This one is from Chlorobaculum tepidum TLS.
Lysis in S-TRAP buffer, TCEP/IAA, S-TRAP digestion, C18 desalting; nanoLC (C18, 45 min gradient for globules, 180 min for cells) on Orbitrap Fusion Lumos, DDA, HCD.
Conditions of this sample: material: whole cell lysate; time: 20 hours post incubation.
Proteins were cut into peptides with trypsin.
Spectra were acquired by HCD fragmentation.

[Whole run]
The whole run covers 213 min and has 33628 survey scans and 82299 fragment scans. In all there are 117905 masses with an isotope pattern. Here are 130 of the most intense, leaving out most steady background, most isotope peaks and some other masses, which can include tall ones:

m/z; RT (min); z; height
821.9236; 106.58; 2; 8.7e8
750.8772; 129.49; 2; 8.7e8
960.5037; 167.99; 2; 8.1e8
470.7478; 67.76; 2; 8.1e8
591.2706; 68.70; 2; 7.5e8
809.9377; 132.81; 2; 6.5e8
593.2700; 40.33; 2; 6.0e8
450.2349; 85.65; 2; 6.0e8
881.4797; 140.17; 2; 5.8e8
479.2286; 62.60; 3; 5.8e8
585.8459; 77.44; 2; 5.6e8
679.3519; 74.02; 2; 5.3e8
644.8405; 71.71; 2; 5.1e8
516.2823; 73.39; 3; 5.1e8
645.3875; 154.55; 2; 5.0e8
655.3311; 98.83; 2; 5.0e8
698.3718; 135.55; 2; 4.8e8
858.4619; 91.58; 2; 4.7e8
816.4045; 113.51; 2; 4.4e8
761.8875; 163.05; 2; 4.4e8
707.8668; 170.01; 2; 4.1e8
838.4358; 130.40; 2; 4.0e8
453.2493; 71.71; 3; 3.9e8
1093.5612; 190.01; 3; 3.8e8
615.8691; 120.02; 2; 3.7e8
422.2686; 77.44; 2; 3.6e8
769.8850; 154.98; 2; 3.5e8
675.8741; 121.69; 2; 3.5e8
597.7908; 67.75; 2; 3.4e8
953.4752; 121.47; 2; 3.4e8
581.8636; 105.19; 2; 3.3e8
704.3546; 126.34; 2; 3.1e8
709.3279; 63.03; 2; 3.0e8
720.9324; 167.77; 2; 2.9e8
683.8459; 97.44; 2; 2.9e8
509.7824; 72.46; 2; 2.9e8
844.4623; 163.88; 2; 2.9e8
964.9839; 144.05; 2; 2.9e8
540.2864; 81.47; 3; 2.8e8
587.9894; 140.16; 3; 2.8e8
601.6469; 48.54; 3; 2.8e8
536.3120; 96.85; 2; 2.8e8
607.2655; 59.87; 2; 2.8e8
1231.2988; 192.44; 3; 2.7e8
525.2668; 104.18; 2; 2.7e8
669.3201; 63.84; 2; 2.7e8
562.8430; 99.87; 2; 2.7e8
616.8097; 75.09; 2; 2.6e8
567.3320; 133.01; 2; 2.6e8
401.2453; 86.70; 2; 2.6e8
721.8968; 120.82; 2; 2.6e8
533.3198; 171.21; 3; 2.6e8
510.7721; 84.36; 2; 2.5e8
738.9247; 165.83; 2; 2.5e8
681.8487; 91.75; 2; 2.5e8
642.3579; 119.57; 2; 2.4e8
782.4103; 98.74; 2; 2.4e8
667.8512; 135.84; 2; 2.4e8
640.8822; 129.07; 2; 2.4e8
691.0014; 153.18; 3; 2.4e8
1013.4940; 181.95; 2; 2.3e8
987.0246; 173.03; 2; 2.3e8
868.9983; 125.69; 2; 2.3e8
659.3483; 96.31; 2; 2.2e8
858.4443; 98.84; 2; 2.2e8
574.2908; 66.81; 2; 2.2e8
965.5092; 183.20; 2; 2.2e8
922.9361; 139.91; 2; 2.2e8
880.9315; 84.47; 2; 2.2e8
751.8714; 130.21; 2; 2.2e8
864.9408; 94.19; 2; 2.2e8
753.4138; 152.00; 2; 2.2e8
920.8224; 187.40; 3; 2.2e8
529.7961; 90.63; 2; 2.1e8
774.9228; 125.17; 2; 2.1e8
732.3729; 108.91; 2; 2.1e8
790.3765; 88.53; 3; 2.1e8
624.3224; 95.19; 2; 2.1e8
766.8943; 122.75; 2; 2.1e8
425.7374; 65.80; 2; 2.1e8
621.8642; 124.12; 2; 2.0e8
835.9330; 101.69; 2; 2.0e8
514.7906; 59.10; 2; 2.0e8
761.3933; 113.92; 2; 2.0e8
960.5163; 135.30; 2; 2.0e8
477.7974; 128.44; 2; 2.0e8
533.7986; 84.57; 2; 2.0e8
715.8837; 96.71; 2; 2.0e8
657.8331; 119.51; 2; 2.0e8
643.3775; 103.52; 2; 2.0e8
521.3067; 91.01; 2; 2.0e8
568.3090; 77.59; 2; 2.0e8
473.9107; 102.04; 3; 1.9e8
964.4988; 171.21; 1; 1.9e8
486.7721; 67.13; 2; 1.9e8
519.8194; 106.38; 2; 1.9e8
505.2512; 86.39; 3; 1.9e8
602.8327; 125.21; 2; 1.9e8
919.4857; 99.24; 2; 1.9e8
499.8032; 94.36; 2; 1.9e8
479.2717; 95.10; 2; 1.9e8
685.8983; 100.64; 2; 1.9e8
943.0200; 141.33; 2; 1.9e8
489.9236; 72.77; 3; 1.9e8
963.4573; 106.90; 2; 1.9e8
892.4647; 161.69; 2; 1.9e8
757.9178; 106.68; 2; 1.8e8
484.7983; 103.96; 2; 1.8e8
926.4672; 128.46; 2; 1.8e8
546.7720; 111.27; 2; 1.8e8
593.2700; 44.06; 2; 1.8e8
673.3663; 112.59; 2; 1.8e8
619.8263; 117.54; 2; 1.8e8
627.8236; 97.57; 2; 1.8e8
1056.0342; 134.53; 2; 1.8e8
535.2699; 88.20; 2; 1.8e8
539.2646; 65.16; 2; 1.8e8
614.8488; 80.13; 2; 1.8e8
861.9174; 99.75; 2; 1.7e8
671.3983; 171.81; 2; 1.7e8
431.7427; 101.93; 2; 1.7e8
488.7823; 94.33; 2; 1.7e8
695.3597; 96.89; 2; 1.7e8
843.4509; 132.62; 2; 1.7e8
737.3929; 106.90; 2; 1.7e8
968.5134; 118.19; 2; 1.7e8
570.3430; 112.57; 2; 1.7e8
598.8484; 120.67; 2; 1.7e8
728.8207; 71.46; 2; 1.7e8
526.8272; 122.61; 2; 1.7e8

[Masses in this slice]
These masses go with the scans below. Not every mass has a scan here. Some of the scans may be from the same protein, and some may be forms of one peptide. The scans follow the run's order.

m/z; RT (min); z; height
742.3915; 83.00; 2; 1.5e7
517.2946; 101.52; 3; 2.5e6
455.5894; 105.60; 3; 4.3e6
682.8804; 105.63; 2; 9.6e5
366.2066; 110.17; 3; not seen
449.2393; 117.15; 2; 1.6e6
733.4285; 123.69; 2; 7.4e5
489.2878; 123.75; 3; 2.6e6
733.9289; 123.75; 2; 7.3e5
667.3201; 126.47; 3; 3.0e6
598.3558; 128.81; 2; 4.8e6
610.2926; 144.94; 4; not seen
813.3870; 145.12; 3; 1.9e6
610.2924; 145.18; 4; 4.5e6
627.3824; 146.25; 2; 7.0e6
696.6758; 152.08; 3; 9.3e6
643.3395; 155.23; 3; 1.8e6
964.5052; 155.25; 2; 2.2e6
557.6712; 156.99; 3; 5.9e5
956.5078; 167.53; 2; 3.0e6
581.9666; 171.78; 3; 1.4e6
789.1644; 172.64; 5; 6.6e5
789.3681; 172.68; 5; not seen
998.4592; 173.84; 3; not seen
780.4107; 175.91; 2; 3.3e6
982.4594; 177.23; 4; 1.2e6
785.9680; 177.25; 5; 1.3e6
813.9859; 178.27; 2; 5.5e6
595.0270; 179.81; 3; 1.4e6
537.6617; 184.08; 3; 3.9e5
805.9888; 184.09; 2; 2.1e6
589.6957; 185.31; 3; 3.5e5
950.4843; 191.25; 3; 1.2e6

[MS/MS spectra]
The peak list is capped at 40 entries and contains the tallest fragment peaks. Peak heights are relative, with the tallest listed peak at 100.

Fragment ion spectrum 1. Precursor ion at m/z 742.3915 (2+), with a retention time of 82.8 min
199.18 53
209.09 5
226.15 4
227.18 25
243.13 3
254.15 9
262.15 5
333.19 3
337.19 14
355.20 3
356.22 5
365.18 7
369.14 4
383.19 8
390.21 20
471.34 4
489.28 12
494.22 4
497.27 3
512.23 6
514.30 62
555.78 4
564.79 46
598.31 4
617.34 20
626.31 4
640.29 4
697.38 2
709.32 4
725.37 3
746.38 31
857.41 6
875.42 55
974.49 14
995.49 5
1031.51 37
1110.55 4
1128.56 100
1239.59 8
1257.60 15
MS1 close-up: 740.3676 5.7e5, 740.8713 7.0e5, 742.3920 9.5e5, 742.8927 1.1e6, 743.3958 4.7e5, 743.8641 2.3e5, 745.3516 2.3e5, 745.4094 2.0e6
Ranking:
#1 LIEPGVEEQVGASR	99%
From: DUF2971 domain-containing protein (CT1589, Q8KC37)
Peak assignments: 199.18 (a2), 227.18 (b2), 243.13 (internal IE), 254.15 (internal PGV), 262.15 (y2), 333.19 (y3), 356.22 (b3), 365.18 (y7-NH3++), 383.19 (internal EPGV), 390.21 (y4), 489.28 (y5), 512.23 (internal PGVEE), 555.78 (y11-H2O++), 564.79 (y11++), 617.34 (y6), 640.29 (internal PGVEEQ), 746.38 (y7), 857.41 (y8-H2O), 875.42 (y8), 974.49 (y9), 1031.51 (y10), 1110.55 (y11-H2O), 1128.56 (y11), 1239.59 (y12-H2O), 1257.60 (y12)

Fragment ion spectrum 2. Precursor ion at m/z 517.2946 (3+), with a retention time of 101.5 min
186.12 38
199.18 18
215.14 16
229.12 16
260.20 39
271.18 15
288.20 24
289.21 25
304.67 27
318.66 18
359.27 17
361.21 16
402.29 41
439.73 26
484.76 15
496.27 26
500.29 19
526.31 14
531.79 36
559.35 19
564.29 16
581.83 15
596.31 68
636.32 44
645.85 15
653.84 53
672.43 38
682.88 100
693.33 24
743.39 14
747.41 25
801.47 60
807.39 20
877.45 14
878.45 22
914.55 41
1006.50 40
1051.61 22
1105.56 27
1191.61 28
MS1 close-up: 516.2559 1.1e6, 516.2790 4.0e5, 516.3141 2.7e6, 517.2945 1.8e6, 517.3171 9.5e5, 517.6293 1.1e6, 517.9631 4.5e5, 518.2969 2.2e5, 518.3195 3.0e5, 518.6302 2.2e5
Ranking:
#1 GKGQQHLELAEVIK	99%
From: DUF2971 domain-containing protein (CT1589, Q8KC37)
Peak assignments: 186.12 (b2), 229.12 (internal EV), 260.20 (y2), 318.66 (b6++), 359.27 (y3), 439.73 (b8++), 496.27 (b9++), 526.31 (y9++), 531.79 (b10++), 559.35 (y5), 581.83 (y10-NH3++), 596.31 (b11++), 636.32 (b6), 645.85 (b12++), 672.43 (y6), 682.88 (y12++), 801.47 (y7), 878.45 (b8), 914.55 (y8), 1051.61 (y9), 1191.61 (b11)

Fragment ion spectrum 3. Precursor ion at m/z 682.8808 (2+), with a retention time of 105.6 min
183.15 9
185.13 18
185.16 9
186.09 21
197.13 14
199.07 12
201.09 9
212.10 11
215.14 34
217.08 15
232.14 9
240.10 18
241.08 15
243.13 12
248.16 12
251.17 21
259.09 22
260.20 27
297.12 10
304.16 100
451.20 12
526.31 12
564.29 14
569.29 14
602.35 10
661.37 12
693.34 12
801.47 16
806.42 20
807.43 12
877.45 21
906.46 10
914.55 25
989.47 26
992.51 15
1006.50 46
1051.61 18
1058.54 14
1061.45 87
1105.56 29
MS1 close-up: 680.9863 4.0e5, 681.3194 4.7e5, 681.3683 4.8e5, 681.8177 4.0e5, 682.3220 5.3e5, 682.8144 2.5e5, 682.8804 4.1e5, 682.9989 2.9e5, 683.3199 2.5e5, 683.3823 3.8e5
Against scan 2, this peptide measures about 185.11 Da lighter. The peaks in common include that scan's y2, y7, y8, y9 and y9++. Shifted by that mass: scan 2's b6 to 451.20 (b4 here), b8 to 693.34 (b6 here), b11 to 1006.50 (b9 here).
Ranking:
#1 GQQHLELAEVIK	99%
From: DUF2971 domain-containing protein (CT1589, Q8KC37)
Peak assignments: 186.09 (b2), 260.20 (y2), 297.12 (b3-NH3), 451.20 (b4), 526.31 (y9++), 564.29 (b5), 693.34 (b6), 801.47 (y7), 806.42 (b7), 877.45 (b8), 914.55 (y8), 989.47 (b9-NH3), 1006.50 (b9), 1051.61 (y9), 1105.56 (b10)

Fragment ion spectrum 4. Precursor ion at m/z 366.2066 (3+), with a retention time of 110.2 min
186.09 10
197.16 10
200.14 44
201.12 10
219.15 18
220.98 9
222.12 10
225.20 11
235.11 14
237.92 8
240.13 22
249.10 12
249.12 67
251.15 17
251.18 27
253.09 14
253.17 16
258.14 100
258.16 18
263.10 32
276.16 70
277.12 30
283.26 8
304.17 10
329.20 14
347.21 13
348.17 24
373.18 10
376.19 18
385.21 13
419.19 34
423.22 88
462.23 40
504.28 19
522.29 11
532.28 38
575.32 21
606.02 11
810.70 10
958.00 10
Ranking:
#1 AKFDLVFEK	99%
From: Membrane protein (CT0632, Q8KEQ4)
Peak assignments: 200.14 (b2), 235.11 (internal FD-CO), 249.12 (internal FE-CO), 258.14 (y2-H2O), 263.10 (internal FD), 276.16 (y2), 277.12 (internal FE), 329.20 (b3-H2O), 347.21 (b3), 376.19 (internal FDL), 423.22 (y3), 462.23 (b4), 504.28 (y4-H2O), 522.29 (y4), 575.32 (b5)

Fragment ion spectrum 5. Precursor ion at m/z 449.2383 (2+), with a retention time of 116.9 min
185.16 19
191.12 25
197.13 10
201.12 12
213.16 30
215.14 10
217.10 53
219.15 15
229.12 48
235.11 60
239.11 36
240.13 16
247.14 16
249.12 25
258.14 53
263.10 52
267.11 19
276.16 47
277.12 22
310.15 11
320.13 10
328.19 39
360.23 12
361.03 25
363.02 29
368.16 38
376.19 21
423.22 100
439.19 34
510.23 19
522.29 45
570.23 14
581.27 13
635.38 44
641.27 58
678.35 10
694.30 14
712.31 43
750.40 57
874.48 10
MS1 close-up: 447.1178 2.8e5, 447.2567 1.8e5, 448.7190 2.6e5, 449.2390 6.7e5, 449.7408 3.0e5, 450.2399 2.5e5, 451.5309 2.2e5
Against scan 4, this peptide measures about 199.14 Da lighter. Recurring here: scan 4's y2, y3 and y4. Shifted by that mass: scan 4's b4 to 263.10 (b2 here), b5 to 376.19 (b3 here).
Ranking:
#1 FDLVFEK	99%
From: Membrane protein (CT0632, Q8KEQ4)
Peak assignments: 235.11 (a2), 258.14 (y2-H2O), 263.10 (b2), 276.16 (y2), 328.19 (internal DLV), 360.23 (internal LVF), 376.19 (b3), 423.22 (y3), 522.29 (y4), 635.38 (y5), 750.40 (y6)

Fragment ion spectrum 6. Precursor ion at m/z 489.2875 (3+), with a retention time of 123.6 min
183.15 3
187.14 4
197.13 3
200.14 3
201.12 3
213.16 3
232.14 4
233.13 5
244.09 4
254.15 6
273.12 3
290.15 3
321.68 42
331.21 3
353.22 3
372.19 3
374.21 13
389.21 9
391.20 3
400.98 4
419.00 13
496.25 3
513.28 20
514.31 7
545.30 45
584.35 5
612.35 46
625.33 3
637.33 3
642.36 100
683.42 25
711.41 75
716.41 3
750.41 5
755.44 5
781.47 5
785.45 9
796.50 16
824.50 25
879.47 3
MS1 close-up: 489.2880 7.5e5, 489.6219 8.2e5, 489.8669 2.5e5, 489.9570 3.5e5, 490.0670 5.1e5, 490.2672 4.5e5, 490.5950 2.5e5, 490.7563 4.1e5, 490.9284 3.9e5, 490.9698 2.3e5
Ranking:
#1 NRIEVVLPGVVDR	99%
From: DUF2971 domain-containing protein (CT1589, Q8KC37)
Peak assignments: 213.16 (internal VL), 254.15 (internal PGV), 273.12 (y2-NH3), 290.15 (y2), 321.68 (y6++), 353.22 (internal PGVV), 372.19 (y3-NH3), 389.21 (y3), 496.25 (b4-NH3), 513.28 (b4), 545.30 (y5), 584.35 (a5), 612.35 (b5), 625.33 (y6-NH3), 642.36 (y6), 683.42 (a6), 711.41 (b6), 755.44 (y7), 796.50 (a7), 824.50 (b7)

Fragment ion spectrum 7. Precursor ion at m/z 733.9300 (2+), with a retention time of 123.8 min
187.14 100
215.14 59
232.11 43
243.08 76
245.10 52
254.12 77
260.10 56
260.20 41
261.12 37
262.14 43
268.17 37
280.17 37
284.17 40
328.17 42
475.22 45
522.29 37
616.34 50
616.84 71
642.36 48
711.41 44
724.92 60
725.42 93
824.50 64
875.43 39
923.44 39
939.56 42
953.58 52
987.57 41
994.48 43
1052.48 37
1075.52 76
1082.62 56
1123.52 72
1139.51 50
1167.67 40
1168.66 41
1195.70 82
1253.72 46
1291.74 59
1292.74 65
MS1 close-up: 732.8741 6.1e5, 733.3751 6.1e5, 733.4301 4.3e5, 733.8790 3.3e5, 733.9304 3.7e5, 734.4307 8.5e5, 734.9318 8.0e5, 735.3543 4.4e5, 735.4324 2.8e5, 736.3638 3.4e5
Ranking:
#1 NRIEVVLPGVVDR isolated at M+1	99%
From: DUF2971 domain-containing protein (CT1589, Q8KC37)
Peak assignments: 254.12 (b2-NH3), 268.17 (internal LPG), 642.36 (y6), 711.41 (b6), 724.92 (precursor-NH3++), 725.42 (precursor-NH3++ iso1), 824.50 (b7), 953.58 (y9), 1082.62 (y10), 1195.70 (y11), 1291.74 (b12), 1292.74 (b12 iso1)

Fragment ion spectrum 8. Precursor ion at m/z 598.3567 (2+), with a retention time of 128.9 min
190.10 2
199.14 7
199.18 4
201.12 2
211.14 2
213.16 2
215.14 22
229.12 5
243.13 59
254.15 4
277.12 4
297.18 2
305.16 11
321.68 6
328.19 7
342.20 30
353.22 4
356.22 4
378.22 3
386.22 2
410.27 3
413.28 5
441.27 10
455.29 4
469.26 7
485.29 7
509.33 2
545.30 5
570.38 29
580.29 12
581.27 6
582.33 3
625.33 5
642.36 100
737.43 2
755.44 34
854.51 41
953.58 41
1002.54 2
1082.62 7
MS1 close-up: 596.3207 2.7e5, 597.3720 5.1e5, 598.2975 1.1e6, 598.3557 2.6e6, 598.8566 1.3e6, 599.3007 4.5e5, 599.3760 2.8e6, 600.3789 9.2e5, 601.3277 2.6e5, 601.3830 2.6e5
Compared with scan 6, the neutral mass is about 270.14 Da lighter. Recurring here: scan 6's y5, y6, y6++ and y7. Shifted by that mass: that scan's b4 to 243.13 (b2 here), b5 to 342.20 (b3 here), b6 to 441.27 (b4 here).
Ranking:
#1 IEVVLPGVVDR	99%
From: DUF2971 domain-containing protein (CT1589, Q8KC37)
Peak assignments: 199.14 (internal VV), 201.12 (internal EV-CO), 211.14 (internal LP), 213.16 (internal VL), 215.14 (a2), 229.12 (internal EV), 243.13 (b2), 254.15 (internal PGV), 321.68 (y6++), 328.19 (internal EVV), 342.20 (b3), 353.22 (internal PGVV), 378.22 (y7++), 413.28 (a4), 441.27 (b4), 545.30 (y5), 625.33 (y6-NH3), 642.36 (y6), 737.43 (y7-H2O), 755.44 (y7), 854.51 (y8), 953.58 (y9), 1082.62 (y10)

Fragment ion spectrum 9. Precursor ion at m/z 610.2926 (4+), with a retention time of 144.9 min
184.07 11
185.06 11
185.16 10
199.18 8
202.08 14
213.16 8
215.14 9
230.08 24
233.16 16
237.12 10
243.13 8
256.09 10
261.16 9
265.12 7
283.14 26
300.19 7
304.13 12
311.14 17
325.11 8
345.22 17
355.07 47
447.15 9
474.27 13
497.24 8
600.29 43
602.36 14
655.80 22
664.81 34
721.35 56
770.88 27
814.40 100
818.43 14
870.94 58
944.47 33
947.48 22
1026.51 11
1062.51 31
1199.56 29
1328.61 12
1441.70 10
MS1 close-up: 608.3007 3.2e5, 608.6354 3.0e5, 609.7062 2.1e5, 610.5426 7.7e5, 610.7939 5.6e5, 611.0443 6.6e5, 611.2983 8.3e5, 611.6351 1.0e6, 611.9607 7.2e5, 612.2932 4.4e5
Ranking:
#1 NDGTYFLSVLEHDESEKELGR	99%
From: DUF2971 domain-containing protein (CT1589, Q8KC37)
Peak assignments: 185.16 (internal VL-CO), 202.08 (a2), 213.16 (internal VL), 215.14 (internal LE-CO), 230.08 (b2), 233.16 (internal FL-CO), 237.12 (internal TY-CO), 243.13 (internal LE), 261.16 (internal FL), 265.12 (internal TY), 283.14 (internal YF-CO), 300.19 (internal LSV), 311.14 (internal YF), 345.22 (y3), 474.27 (y4), 600.29 (y10++), 602.36 (y5), 655.80 (y11-H2O++), 664.81 (y11++), 721.35 (y12++), 770.88 (y13++), 814.40 (y14++), 818.43 (y7), 870.94 (y15++), 944.47 (y16++), 947.48 (y8), 1062.51 (y9), 1199.56 (y10), 1328.61 (y11), 1441.70 (y12)

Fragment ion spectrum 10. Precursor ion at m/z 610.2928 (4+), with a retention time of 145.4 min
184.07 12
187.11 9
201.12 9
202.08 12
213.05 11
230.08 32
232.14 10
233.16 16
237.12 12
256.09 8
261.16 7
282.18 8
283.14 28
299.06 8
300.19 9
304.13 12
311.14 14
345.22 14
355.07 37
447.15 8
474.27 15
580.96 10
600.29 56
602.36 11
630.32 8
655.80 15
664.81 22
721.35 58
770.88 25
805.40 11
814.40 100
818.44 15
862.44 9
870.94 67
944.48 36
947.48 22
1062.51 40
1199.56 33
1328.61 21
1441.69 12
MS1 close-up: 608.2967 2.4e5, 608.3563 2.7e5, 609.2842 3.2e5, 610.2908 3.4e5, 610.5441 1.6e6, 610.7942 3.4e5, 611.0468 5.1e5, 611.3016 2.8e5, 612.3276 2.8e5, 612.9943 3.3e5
Same precursor as scan 9. Recurring here: scan 9's y11, y11++, y12, y12++, y13++, y14++, y15++ and y16++.
Ranking:
#1 NDGTYFLSVLEHDESEKELGR	99%
From: DUF2971 domain-containing protein (CT1589, Q8KC37)
Peak assignments: 187.11 (internal SV), 201.12 (internal LS), 202.08 (a2), 213.05 (b2-NH3), 230.08 (b2), 232.14 (y2), 233.16 (internal FL-CO), 261.16 (internal FL), 282.18 (internal LSV-H2O), 283.14 (internal YF-CO), 300.19 (internal LSV), 311.14 (internal YF), 345.22 (y3), 474.27 (y4), 580.96 (y15+++), 600.29 (y10++), 602.36 (y5), 655.80 (y11-H2O++), 664.81 (y11++), 721.35 (y12++), 770.88 (y13++), 805.40 (y14-H2O++), 814.40 (y14++), 818.44 (y7), 870.94 (y15++), 944.48 (y16++), 947.48 (y8), 1062.51 (y9), 1199.56 (y10), 1328.61 (y11), 1441.69 (y12)

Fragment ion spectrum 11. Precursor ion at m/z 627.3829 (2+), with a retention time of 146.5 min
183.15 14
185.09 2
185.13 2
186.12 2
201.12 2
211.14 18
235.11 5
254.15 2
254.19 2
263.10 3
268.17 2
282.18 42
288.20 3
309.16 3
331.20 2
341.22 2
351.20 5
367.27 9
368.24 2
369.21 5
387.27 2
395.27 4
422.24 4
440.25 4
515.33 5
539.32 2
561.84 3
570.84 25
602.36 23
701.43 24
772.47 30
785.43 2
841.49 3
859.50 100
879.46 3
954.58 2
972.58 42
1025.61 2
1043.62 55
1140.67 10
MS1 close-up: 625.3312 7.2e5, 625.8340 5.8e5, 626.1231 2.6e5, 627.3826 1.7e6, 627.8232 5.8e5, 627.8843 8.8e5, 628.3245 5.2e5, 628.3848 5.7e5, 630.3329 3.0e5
Ranking:
#1 LPALSAVSQVLR	99%
From: DUF2971 domain-containing protein (CT1589, Q8KC37)
Peak assignments: 183.15 (a2), 185.13 (internal AL), 201.12 (internal LS), 211.14 (b2), 254.19 (a3), 282.18 (b3), 288.20 (y2), 341.22 (internal QVL), 367.27 (a4), 369.21 (internal PALS), 387.27 (y3), 395.27 (b4), 440.25 (internal PALSA), 515.33 (y4), 539.32 (internal PALSAV), 561.84 (y11-H2O++), 570.84 (y11++), 602.36 (y5), 701.43 (y6), 772.47 (y7), 841.49 (y8-H2O), 859.50 (y8), 954.58 (y9-H2O), 972.58 (y9), 1025.61 (y10-H2O), 1043.62 (y10), 1140.67 (y11)

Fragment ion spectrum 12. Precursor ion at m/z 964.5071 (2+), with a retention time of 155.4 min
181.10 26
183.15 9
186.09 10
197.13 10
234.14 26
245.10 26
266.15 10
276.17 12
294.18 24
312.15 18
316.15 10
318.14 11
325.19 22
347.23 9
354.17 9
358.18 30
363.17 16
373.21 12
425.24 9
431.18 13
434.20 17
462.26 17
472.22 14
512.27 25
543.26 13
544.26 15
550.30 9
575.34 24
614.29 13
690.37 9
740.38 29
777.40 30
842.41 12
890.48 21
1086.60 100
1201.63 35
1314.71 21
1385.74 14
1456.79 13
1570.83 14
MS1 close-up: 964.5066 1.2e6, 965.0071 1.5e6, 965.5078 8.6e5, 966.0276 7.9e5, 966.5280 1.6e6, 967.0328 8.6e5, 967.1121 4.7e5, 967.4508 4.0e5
Ranking:
#1 M(+15.99)PLNAAIDPVLSDIDLSK	99%
From: DUF2971 domain-containing protein (CT1589, Q8KC37)
Peak assignments: 181.10 (b2-CH4SO), 186.09 (internal NA), 197.13 (internal PV), 234.14 (y2), 245.10 (b2), 294.18 (b3-CH4SO), 312.15 (internal DPV), 316.15 (internal LSD), 325.19 (internal PLN), 347.23 (y3), 358.18 (b3), 425.24 (internal IDPV), 431.18 (internal SDID), 462.26 (y4), 472.22 (b4), 512.27 (internal PVLSD), 543.26 (b5), 550.30 (b6-CH4SO), 575.34 (y5), 614.29 (b6), 690.37 (y6), 777.40 (y7), 842.41 (b8), 890.48 (y8), 1086.60 (y10), 1201.63 (y11), 1314.71 (y12), 1385.74 (y13), 1456.79 (y14), 1570.83 (y15)

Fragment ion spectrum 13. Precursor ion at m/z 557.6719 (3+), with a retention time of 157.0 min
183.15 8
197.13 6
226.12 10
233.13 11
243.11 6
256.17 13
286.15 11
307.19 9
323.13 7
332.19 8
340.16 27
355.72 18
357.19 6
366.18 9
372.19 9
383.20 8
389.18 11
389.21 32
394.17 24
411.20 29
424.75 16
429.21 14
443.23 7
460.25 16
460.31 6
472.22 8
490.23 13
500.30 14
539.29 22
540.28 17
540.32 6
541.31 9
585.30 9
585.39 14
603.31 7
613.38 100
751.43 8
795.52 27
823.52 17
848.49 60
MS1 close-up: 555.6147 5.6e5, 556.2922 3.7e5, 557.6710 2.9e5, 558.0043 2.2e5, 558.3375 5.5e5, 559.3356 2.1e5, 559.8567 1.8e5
Ranking:
#1 FRPVLPIPYQTIVK	90%
From: Ribonuclease HII (rnhB, Q8KAA5)
Peak assignments: 307.19 (b5++), 355.72 (b6++), 389.18 (internal PYQ), 424.75 (y7++), 460.31 (y4), 490.23 (internal PYQT), 500.30 (b4), 585.39 (a5), 603.31 (internal PYQTI), 613.38 (b5), 751.43 (y6), 795.52 (a7), 823.52 (b7), 848.49 (y7)

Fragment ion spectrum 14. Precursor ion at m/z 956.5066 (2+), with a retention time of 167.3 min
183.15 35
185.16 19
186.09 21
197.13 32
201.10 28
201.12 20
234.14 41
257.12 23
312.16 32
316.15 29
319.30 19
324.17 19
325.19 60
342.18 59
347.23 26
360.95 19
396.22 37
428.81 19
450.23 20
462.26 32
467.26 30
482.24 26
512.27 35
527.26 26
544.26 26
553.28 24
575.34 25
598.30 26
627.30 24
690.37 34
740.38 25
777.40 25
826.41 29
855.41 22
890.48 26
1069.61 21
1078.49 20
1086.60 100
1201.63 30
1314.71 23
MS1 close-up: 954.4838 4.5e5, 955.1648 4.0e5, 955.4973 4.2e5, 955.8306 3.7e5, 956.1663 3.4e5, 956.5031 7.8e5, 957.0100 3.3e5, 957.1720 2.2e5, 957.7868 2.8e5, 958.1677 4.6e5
Against scan 12, this peptide measures about 16.00 Da lighter. The peaks in common include that scan's y4, y5, y6, y7, y8, y10, y11 and y12. Shifted by that mass: that scan's b3 to 342.18, b5 to 527.26, b6 to 598.30, b8 to 826.41.
Ranking:
#1 MPLNAAIDPVLSDIDLSK	99%
From: DUF2971 domain-containing protein (CT1589, Q8KC37)
Peak assignments: 186.09 (internal NA), 197.13 (internal PV), 201.10 (a2), 201.12 (internal LS), 234.14 (y2), 257.12 (internal NAA), 312.16 (internal DPV), 316.15 (internal LSD), 324.17 (b3-H2O), 325.19 (internal PLN), 342.18 (b3), 347.23 (y3), 396.22 (internal PLNA), 462.26 (y4), 467.26 (internal PLNAA), 512.27 (internal PVLSD), 527.26 (b5), 575.34 (y5), 598.30 (b6), 690.37 (y6), 777.40 (y7), 826.41 (b8), 890.48 (y8), 1086.60 (y10), 1201.63 (y11), 1314.71 (y12)

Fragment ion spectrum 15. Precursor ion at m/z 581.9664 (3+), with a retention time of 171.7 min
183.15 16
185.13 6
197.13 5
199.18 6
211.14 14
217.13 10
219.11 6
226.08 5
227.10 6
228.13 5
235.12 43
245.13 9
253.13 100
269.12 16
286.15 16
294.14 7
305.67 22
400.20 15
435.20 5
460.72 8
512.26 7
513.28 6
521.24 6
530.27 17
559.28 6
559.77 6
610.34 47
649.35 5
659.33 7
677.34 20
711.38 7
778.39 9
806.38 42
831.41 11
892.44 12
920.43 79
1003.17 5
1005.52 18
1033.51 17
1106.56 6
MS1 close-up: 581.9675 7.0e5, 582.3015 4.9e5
Ranking: not identified

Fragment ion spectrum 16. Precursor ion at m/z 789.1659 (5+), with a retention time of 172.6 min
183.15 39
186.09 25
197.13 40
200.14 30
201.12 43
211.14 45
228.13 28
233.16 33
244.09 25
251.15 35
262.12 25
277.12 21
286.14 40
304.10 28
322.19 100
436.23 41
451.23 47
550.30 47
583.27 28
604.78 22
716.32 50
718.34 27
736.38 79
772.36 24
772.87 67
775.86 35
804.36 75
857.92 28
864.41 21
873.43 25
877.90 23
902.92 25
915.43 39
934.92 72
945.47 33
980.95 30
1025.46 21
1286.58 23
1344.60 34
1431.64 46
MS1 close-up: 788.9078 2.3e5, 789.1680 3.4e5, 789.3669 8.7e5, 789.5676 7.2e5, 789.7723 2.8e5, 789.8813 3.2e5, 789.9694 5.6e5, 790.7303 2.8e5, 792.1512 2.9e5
Ranking:
#1 NALHM(+15.99)PDRQEVQDGFNIMDGLLSNENNHWVEFR	99%
From: DUF2971 domain-containing protein (CT1589, Q8KC37)
Peak assignments: 186.09 (b2), 200.14 (internal VQ-CO), 201.12 (internal LS), 228.13 (internal VQ), 244.09 (internal QD), 251.15 (internal LH), 262.12 (internal FN), 277.12 (internal EF), 286.14 (internal DGL), 304.10 (internal MDG), 322.19 (y2), 436.23 (b4), 451.23 (y3), 550.30 (y4), 583.27 (b5), 604.78 (b10++), 716.32 (y11++), 718.34 (b12++), 736.38 (y5), 772.87 (y12++), 775.86 (b13++), 804.36 (b14++), 857.92 (y14++), 873.43 (y6), 877.90 (b15++), 915.43 (y15++), 934.92 (b16++), 980.95 (y16++), 1344.60 (y10), 1431.64 (y11)

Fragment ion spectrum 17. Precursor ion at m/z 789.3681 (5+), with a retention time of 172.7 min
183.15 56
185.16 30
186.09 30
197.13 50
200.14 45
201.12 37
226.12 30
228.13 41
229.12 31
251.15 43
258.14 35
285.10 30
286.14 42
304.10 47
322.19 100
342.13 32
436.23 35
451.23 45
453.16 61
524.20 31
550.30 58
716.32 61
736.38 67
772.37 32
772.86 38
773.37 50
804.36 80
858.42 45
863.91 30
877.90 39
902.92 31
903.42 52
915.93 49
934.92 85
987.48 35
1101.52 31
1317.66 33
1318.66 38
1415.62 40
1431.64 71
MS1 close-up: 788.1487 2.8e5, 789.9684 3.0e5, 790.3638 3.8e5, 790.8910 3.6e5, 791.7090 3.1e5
Ranking:
#1 NALHM(+15.99)PDRQEVQDGFNIMDGLLSNENNHWVEFR isolated at M+1	85%
From: DUF2971 domain-containing protein (CT1589, Q8KC37)
Peak assignments: 186.09 (b2), 200.14 (internal VQ-CO), 201.12 (internal LS), 226.12 (y3++), 228.13 (internal VQ), 229.12 (internal EV), 251.15 (internal LH), 285.10 (internal HM(+15.99)), 286.14 (internal DGL), 304.10 (internal MDG), 322.19 (y2), 436.23 (b4), 451.23 (y3), 550.30 (y4), 716.32 (y11++), 736.38 (y5), 772.86 (y12++), 804.36 (b14++), 877.90 (b15++), 934.92 (b16++), 987.48 (y7), 1101.52 (y8), 1431.64 (y11)

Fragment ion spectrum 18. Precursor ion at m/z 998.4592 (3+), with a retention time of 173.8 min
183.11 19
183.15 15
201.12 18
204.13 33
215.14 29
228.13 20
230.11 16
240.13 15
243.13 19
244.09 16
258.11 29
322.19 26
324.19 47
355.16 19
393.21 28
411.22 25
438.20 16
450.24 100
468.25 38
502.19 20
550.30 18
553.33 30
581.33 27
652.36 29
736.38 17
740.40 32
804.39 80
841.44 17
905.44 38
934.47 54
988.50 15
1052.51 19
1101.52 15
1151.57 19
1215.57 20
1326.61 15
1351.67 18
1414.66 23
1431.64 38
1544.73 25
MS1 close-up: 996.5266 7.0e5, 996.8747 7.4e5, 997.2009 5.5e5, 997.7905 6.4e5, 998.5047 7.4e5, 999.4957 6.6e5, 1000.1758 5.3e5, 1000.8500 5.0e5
Ranking:
#1 QEVQDGFN(+0.98)IMDGLLSNENNHWVEFR isolated at M+1	40%
#2 QEVQDGFNIMDGLLSNENNHWVEFR isolated at M+2	35%
#3 QEVQ(+0.98)DGFNIMDGLLSNENNHWVEFR isolated at M+1	10%
Deamidation and a 13C precursor both add about 1 Da.
From: DUF2971 domain-containing protein (CT1589, Q8KC37)
Peak assignments (best match): 230.11 (a2), 258.11 (b2), 322.19 (y2), 550.30 (y4), 736.38 (y5), 1101.52 (y8), 1431.64 (y11), 1544.73 (y12)

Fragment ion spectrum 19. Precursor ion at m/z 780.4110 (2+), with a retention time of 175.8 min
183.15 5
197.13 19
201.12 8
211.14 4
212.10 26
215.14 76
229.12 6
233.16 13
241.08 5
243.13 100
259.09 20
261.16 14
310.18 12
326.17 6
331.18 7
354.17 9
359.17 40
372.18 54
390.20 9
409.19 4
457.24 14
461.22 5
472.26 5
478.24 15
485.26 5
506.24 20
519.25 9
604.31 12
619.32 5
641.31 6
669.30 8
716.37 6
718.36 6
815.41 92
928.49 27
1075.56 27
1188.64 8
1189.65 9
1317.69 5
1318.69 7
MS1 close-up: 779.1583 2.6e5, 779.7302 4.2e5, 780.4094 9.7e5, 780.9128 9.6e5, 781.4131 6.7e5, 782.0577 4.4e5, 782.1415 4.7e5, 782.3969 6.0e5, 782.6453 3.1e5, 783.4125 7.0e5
Ranking:
#1 LEEIFLPNFFYK	99%
From: DUF2971 domain-containing protein (CT1589, Q8KC37)
Peak assignments: 183.15 (internal LP-CO), 211.14 (internal LP), 212.10 (internal PN), 215.14 (a2), 233.16 (internal IF-CO), 241.08 (internal EE-H2O), 243.13 (b2), 259.09 (internal EE), 261.16 (internal IF), 310.18 (y2), 354.17 (b3-H2O), 359.17 (internal PNF), 372.18 (b3), 390.20 (internal EIF), 409.19 (internal NFF), 457.24 (y3), 472.26 (internal FLPN), 485.26 (b4), 506.24 (internal PNFF), 519.25 (internal EEIF), 604.31 (y4), 669.30 (internal PNFFY), 718.36 (y5), 815.41 (y6), 928.49 (y7), 1075.56 (y8), 1188.64 (y9), 1189.65 (y9 iso1), 1317.69 (y10), 1318.69 (y10 iso1)

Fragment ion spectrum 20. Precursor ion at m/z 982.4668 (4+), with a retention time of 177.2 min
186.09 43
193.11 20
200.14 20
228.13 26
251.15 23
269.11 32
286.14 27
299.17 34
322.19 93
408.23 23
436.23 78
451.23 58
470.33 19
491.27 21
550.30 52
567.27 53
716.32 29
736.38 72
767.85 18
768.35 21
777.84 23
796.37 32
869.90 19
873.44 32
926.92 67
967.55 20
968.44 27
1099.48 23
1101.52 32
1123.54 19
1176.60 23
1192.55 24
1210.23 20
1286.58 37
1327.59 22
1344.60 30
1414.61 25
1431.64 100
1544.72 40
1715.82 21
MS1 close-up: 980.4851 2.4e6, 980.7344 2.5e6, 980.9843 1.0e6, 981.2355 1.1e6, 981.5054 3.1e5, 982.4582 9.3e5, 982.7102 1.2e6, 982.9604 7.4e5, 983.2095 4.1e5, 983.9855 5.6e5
Ranking:
#1 NALHMPDRQEVQDGFNIMDGLLSNENNHWVEFR isolated at M+1	90%
From: DUF2971 domain-containing protein (CT1589, Q8KC37)
Peak assignments: 186.09 (b2), 200.14 (internal VQ-CO), 228.13 (internal VQ), 251.15 (internal LH), 269.11 (internal HM), 286.14 (internal DGL), 299.17 (b3), 322.19 (y2), 408.23 (a4), 436.23 (b4), 451.23 (y3), 550.30 (y4), 567.27 (b5), 716.32 (y11++), 736.38 (y5), 767.85 (b13++), 768.35 (b13++ iso1), 796.37 (b14++), 869.90 (b15++), 873.44 (y6), 926.92 (b16++), 1101.52 (y8), 1192.55 (b10), 1327.59 (y10-NH3), 1344.60 (y10), 1414.61 (y11-NH3), 1431.64 (y11), 1544.72 (y12)

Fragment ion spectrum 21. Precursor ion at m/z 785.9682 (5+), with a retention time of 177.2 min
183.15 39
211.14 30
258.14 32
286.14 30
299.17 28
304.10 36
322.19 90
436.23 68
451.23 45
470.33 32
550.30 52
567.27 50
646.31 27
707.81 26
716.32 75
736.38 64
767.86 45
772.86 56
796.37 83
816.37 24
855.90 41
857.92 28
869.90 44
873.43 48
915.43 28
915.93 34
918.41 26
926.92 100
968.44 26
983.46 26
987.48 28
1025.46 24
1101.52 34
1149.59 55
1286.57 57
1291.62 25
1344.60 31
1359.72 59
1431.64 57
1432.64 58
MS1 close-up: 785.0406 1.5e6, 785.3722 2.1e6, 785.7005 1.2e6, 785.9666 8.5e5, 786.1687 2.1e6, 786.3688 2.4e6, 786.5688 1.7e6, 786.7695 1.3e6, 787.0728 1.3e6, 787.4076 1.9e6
Against scan 16, the neutral mass is about 15.99 Da lighter. Shared peaks include scan 16's y5, y6, y10, y11, y11++, y12++, y14++ and y15++. Shifted by that mass, divided by the ion's charge: that scan's b5 to 567.27, b13++ to 767.86, b14++ to 796.37, b15++ to 869.90, b16++ to 926.92.
Ranking:
#1 NALHMPDRQEVQDGFNIMDGLLSNENNHWVEFR	99%
From: DUF2971 domain-containing protein (CT1589, Q8KC37)
Peak assignments: 286.14 (internal DGL), 299.17 (b3), 304.10 (internal MDG), 322.19 (y2), 436.23 (b4), 451.23 (y3), 550.30 (y4), 567.27 (b5), 646.31 (b11++), 707.81 (y11-NH3++), 716.32 (y11++), 736.38 (y5), 767.86 (b13++), 772.86 (y12++), 796.37 (b14++), 857.92 (y14++), 869.90 (b15++), 873.43 (y6), 915.43 (y15++), 915.93 (y15++ iso1), 926.92 (b16++), 983.46 (b17++), 987.48 (y7), 1101.52 (y8), 1291.62 (b11), 1344.60 (y10), 1431.64 (y11), 1432.64 (y11 iso1)

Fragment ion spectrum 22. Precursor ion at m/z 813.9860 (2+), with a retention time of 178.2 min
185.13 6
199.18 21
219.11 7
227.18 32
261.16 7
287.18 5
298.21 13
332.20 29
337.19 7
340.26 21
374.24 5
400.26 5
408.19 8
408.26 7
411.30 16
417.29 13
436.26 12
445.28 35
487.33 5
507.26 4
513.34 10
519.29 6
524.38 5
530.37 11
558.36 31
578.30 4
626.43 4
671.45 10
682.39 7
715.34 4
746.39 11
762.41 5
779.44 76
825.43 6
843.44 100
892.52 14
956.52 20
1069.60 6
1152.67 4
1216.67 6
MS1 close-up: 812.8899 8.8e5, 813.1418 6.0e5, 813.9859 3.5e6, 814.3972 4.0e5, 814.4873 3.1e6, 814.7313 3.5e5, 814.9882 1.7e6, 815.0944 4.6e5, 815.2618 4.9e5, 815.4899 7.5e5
Ranking:
#1 LILAFILPPAAVM(+15.99)NK	99%
From: Ric1 protein (CT0081, Q8KG87)
Peak assignments: 185.13 (internal LA), 199.18 (a2), 219.11 (internal AF), 227.18 (b2), 261.16 (y2), 298.21 (internal ILA), 332.20 (internal LAF), 337.19 (internal PPAA), 340.26 (b3), 374.24 (internal FIL), 408.19 (y3), 411.30 (b4), 436.26 (internal PPAAV), 445.28 (internal ILAF), 507.26 (y4), 530.37 (a5), 558.36 (b5), 578.30 (y5), 671.45 (b6), 682.39 (y7-CH4SO), 746.39 (y7), 779.44 (y8-CH4SO), 843.44 (y8), 892.52 (y9-CH4SO), 956.52 (y9), 1069.60 (y10), 1152.67 (y11-CH4SO), 1216.67 (y11)

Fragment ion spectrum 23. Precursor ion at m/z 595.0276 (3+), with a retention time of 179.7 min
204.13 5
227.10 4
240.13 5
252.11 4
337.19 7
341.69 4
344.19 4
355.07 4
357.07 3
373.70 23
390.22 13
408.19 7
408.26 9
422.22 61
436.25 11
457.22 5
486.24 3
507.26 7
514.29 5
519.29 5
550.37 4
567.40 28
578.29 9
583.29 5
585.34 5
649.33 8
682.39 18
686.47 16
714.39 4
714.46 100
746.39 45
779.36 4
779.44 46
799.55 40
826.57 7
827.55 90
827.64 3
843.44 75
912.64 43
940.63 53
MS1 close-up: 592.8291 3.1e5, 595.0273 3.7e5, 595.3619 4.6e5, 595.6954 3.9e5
Relative to scan 22, this peptide measures about 156.10 Da heavier. The peaks in common include that scan's y3, y4, y5, y7 and y8. Shifted by that mass: that scan's b4 to 567.40 (b5 here), b5 to 714.46 (b6 here), b6 to 827.55 (b7 here).
Ranking:
#1 RLILAFILPPAAVM(+15.99)NK	99%
From: Ric1 protein (CT0081, Q8KG87)
Peak assignments: 240.13 (internal PAA), 337.19 (internal PPAA), 341.69 (y7-CH4SO++), 344.19 (y3-CH4SO), 373.70 (y7++), 390.22 (y8-CH4SO++), 408.19 (y3), 422.22 (y8++), 436.25 (internal PPAAV), 486.24 (internal PAAVM(+15.99)), 507.26 (y4), 514.29 (y5-CH4SO), 550.37 (b5-NH3), 567.40 (b5), 578.29 (y5), 583.29 (internal PPAAVM(+15.99)), 585.34 (y6-CH4SO), 649.33 (y6), 682.39 (y7-CH4SO), 686.47 (a6), 714.46 (b6), 746.39 (y7), 779.44 (y8-CH4SO), 799.55 (a7), 827.55 (b7), 843.44 (y8), 912.64 (a8), 940.63 (b8)

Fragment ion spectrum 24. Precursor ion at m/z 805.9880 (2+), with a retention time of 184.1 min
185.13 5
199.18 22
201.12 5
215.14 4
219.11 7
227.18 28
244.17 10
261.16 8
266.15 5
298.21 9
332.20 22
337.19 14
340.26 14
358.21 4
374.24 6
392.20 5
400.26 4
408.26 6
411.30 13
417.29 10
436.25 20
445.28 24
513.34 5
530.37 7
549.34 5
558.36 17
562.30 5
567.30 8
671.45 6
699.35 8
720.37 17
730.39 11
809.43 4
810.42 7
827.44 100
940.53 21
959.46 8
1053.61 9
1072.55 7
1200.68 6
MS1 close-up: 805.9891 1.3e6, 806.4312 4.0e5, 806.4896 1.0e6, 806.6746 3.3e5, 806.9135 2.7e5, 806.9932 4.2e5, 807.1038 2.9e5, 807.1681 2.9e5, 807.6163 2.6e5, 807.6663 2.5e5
Compared with scan 22, the neutral mass is about 16.00 Da lighter. Recurring here: scan 22's b2, b3, b4, b5, b6 and y2. Moved by the same mass: that scan's y3 to 392.20, y5 to 562.30, y7 to 730.39, y8 to 827.44, y9 to 940.53.
Ranking:
#1 LILAFILPPAAVMNK	99%
From: Ric1 protein (CT0081, Q8KG87)
Peak assignments: 185.13 (internal LA), 199.18 (a2), 219.11 (internal AF), 227.18 (b2), 261.16 (y2), 266.15 (internal PPA), 298.21 (internal ILA), 332.20 (internal LAF), 337.19 (internal PPAA), 340.26 (b3), 374.24 (internal FIL), 392.20 (y3), 411.30 (b4), 436.25 (internal PPAAV), 445.28 (internal ILAF), 530.37 (a5), 558.36 (b5), 562.30 (y5), 567.30 (internal PPAAVM), 671.45 (b6), 730.39 (y7), 810.42 (y8-NH3), 827.44 (y8), 940.53 (y9), 1053.61 (y10), 1200.68 (y11)

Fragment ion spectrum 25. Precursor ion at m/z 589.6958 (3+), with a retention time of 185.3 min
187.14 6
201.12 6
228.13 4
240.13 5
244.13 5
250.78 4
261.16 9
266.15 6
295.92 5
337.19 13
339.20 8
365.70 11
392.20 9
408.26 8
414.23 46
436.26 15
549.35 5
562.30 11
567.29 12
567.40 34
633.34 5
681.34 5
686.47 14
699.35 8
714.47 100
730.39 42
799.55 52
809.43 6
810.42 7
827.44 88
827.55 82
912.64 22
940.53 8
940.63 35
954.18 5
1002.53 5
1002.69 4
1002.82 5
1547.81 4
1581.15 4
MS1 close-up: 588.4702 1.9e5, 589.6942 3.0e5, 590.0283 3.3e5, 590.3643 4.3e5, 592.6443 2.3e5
Compared with scan 23, the neutral mass is about 16.00 Da lighter. The peaks in common include that scan's b5, b6, b7 and b8. Moved by the same mass, divided by the ion's charge: scan 23's y3 to 392.20, y5 to 562.30, y6 to 633.34, y7 to 730.39, y7++ to 365.70.
Ranking:
#1 RLILAFILPPAAVMNK	99%
From: Ric1 protein (CT0081, Q8KG87)
Peak assignments: 240.13 (internal PAA), 244.13 (y2-NH3), 261.16 (y2), 266.15 (internal PPA), 337.19 (internal PPAA), 339.20 (internal PAAV), 365.70 (y7++), 392.20 (y3), 414.23 (y8++), 436.26 (internal PPAAV), 562.30 (y5), 567.29 (internal PPAAVM), 567.40 (b5), 633.34 (y6), 686.47 (a6), 714.47 (b6), 730.39 (y7), 799.55 (a7), 810.42 (y8-NH3), 827.44 (y8), 827.55 (b7), 912.64 (a8), 940.53 (y9), 940.63 (b8)

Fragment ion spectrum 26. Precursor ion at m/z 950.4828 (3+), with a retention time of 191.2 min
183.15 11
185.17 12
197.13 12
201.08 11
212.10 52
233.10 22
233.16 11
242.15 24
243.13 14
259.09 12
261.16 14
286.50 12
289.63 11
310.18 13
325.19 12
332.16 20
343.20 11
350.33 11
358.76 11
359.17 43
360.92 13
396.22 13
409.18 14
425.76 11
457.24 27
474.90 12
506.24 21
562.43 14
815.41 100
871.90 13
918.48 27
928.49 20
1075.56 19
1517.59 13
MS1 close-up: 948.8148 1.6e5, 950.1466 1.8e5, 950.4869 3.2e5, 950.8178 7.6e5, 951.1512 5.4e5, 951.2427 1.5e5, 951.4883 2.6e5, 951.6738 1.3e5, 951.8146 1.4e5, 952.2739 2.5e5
Against scan 19, the neutral mass is about 1289.62 Da heavier. Shared peaks include scan 19's y2, y3, y6, y7 and y8.
Ranking:
#1 GLATAGYNDDLAKLEEIFLPNFFYK	90%
From: DUF2971 domain-containing protein (CT1589, Q8KC37)
Peak assignments: 242.15 (b3), 310.18 (y2), 325.19 (b4-H2O), 343.20 (b4), 359.17 (internal PNF), 396.22 (b5-H2O), 409.18 (internal NFF), 457.24 (y3), 506.24 (internal PNFF), 815.41 (y6), 928.49 (y7), 1075.56 (y8)

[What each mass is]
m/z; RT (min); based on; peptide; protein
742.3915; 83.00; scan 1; LIEPGVEEQVGASR; DUF2971 domain-containing protein (Q8KC37)
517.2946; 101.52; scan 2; GKGQQHLELAEVIK; DUF2971 domain-containing protein (Q8KC37)
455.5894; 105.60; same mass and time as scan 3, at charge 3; GQQHLELAEVIK; DUF2971 domain-containing protein (Q8KC37)
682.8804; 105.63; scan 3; GQQHLELAEVIK; DUF2971 domain-containing protein (Q8KC37)
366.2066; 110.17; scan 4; AKFDLVFEK; Membrane protein (Q8KEQ4)
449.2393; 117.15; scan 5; FDLVFEK; Membrane protein (Q8KEQ4)
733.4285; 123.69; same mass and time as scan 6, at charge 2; NRIEVVLPGVVDR; DUF2971 domain-containing protein (Q8KC37)
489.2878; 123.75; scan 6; NRIEVVLPGVVDR; DUF2971 domain-containing protein (Q8KC37)
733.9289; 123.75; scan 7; NRIEVVLPGVVDR isolated at M+1; DUF2971 domain-containing protein (Q8KC37)
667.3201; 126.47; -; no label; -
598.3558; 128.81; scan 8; IEVVLPGVVDR; DUF2971 domain-containing protein (Q8KC37)
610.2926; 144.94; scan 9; NDGTYFLSVLEHDESEKELGR; DUF2971 domain-containing protein (Q8KC37)
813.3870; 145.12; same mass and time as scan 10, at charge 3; NDGTYFLSVLEHDESEKELGR; DUF2971 domain-containing protein (Q8KC37)
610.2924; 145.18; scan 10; NDGTYFLSVLEHDESEKELGR; DUF2971 domain-containing protein (Q8KC37)
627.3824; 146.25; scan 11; LPALSAVSQVLR; DUF2971 domain-containing protein (Q8KC37)
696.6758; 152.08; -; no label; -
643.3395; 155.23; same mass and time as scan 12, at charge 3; M(+15.99)PLNAAIDPVLSDIDLSK; DUF2971 domain-containing protein (Q8KC37)
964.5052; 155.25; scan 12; M(+15.99)PLNAAIDPVLSDIDLSK; DUF2971 domain-containing protein (Q8KC37)
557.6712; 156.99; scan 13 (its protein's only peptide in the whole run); FRPVLPIPYQTIVK; rnhB (rests on one peptide)
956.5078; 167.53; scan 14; MPLNAAIDPVLSDIDLSK; DUF2971 domain-containing protein (Q8KC37)
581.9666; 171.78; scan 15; no label; -
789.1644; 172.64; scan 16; NALHM(+15.99)PDRQEVQDGFNIMDGLLSNENNHWVEFR; DUF2971 domain-containing protein (Q8KC37)
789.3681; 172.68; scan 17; NALHM(+15.99)PDRQEVQDGFNIMDGLLSNENNHWVEFR isolated at M+1; DUF2971 domain-containing protein (Q8KC37)
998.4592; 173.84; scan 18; QEVQDGFN(+0.98)IMDGLLSNENNHWVEFR isolated at M+1 (uncertain); DUF2971 domain-containing protein (Q8KC37)
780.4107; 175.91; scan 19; LEEIFLPNFFYK; DUF2971 domain-containing protein (Q8KC37)
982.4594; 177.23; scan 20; NALHMPDRQEVQDGFNIMDGLLSNENNHWVEFR isolated at M+1; DUF2971 domain-containing protein (Q8KC37)
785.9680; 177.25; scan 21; NALHMPDRQEVQDGFNIMDGLLSNENNHWVEFR; DUF2971 domain-containing protein (Q8KC37)
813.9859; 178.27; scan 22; LILAFILPPAAVM(+15.99)NK; Ric1 protein (Q8KG87)
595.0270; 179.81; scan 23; RLILAFILPPAAVM(+15.99)NK; Ric1 protein (Q8KG87)
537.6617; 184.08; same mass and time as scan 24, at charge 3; LILAFILPPAAVMNK; Ric1 protein (Q8KG87)
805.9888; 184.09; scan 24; LILAFILPPAAVMNK; Ric1 protein (Q8KG87)
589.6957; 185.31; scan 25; RLILAFILPPAAVMNK; Ric1 protein (Q8KG87)
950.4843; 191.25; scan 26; GLATAGYNDDLAKLEEIFLPNFFYK; DUF2971 domain-containing protein (Q8KC37)

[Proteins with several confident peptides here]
- Scans 1, 2, 3, 6, 7, 8, 9, 10, 11, 12, 14, 16, 17, 18, 19, 20, 21 and 26: 12 peptides of DUF2971 domain-containing protein (CT1589, Q8KC37). These scans cover residues 7-31, 71-116, 129-149, 169-180, 190-203, 263-276 and 281-298 of its 342 residues.
- Scans 4 and 5: 2 peptides of Membrane protein (CT0632, Q8KEQ4). These scans cover residues 269-277 of its 477 residues.
- Scans 22, 23, 24 and 25: 2 peptides of Ric1 protein (CT0081, Q8KG87). These scans cover residues 5-20 of its 58 residues.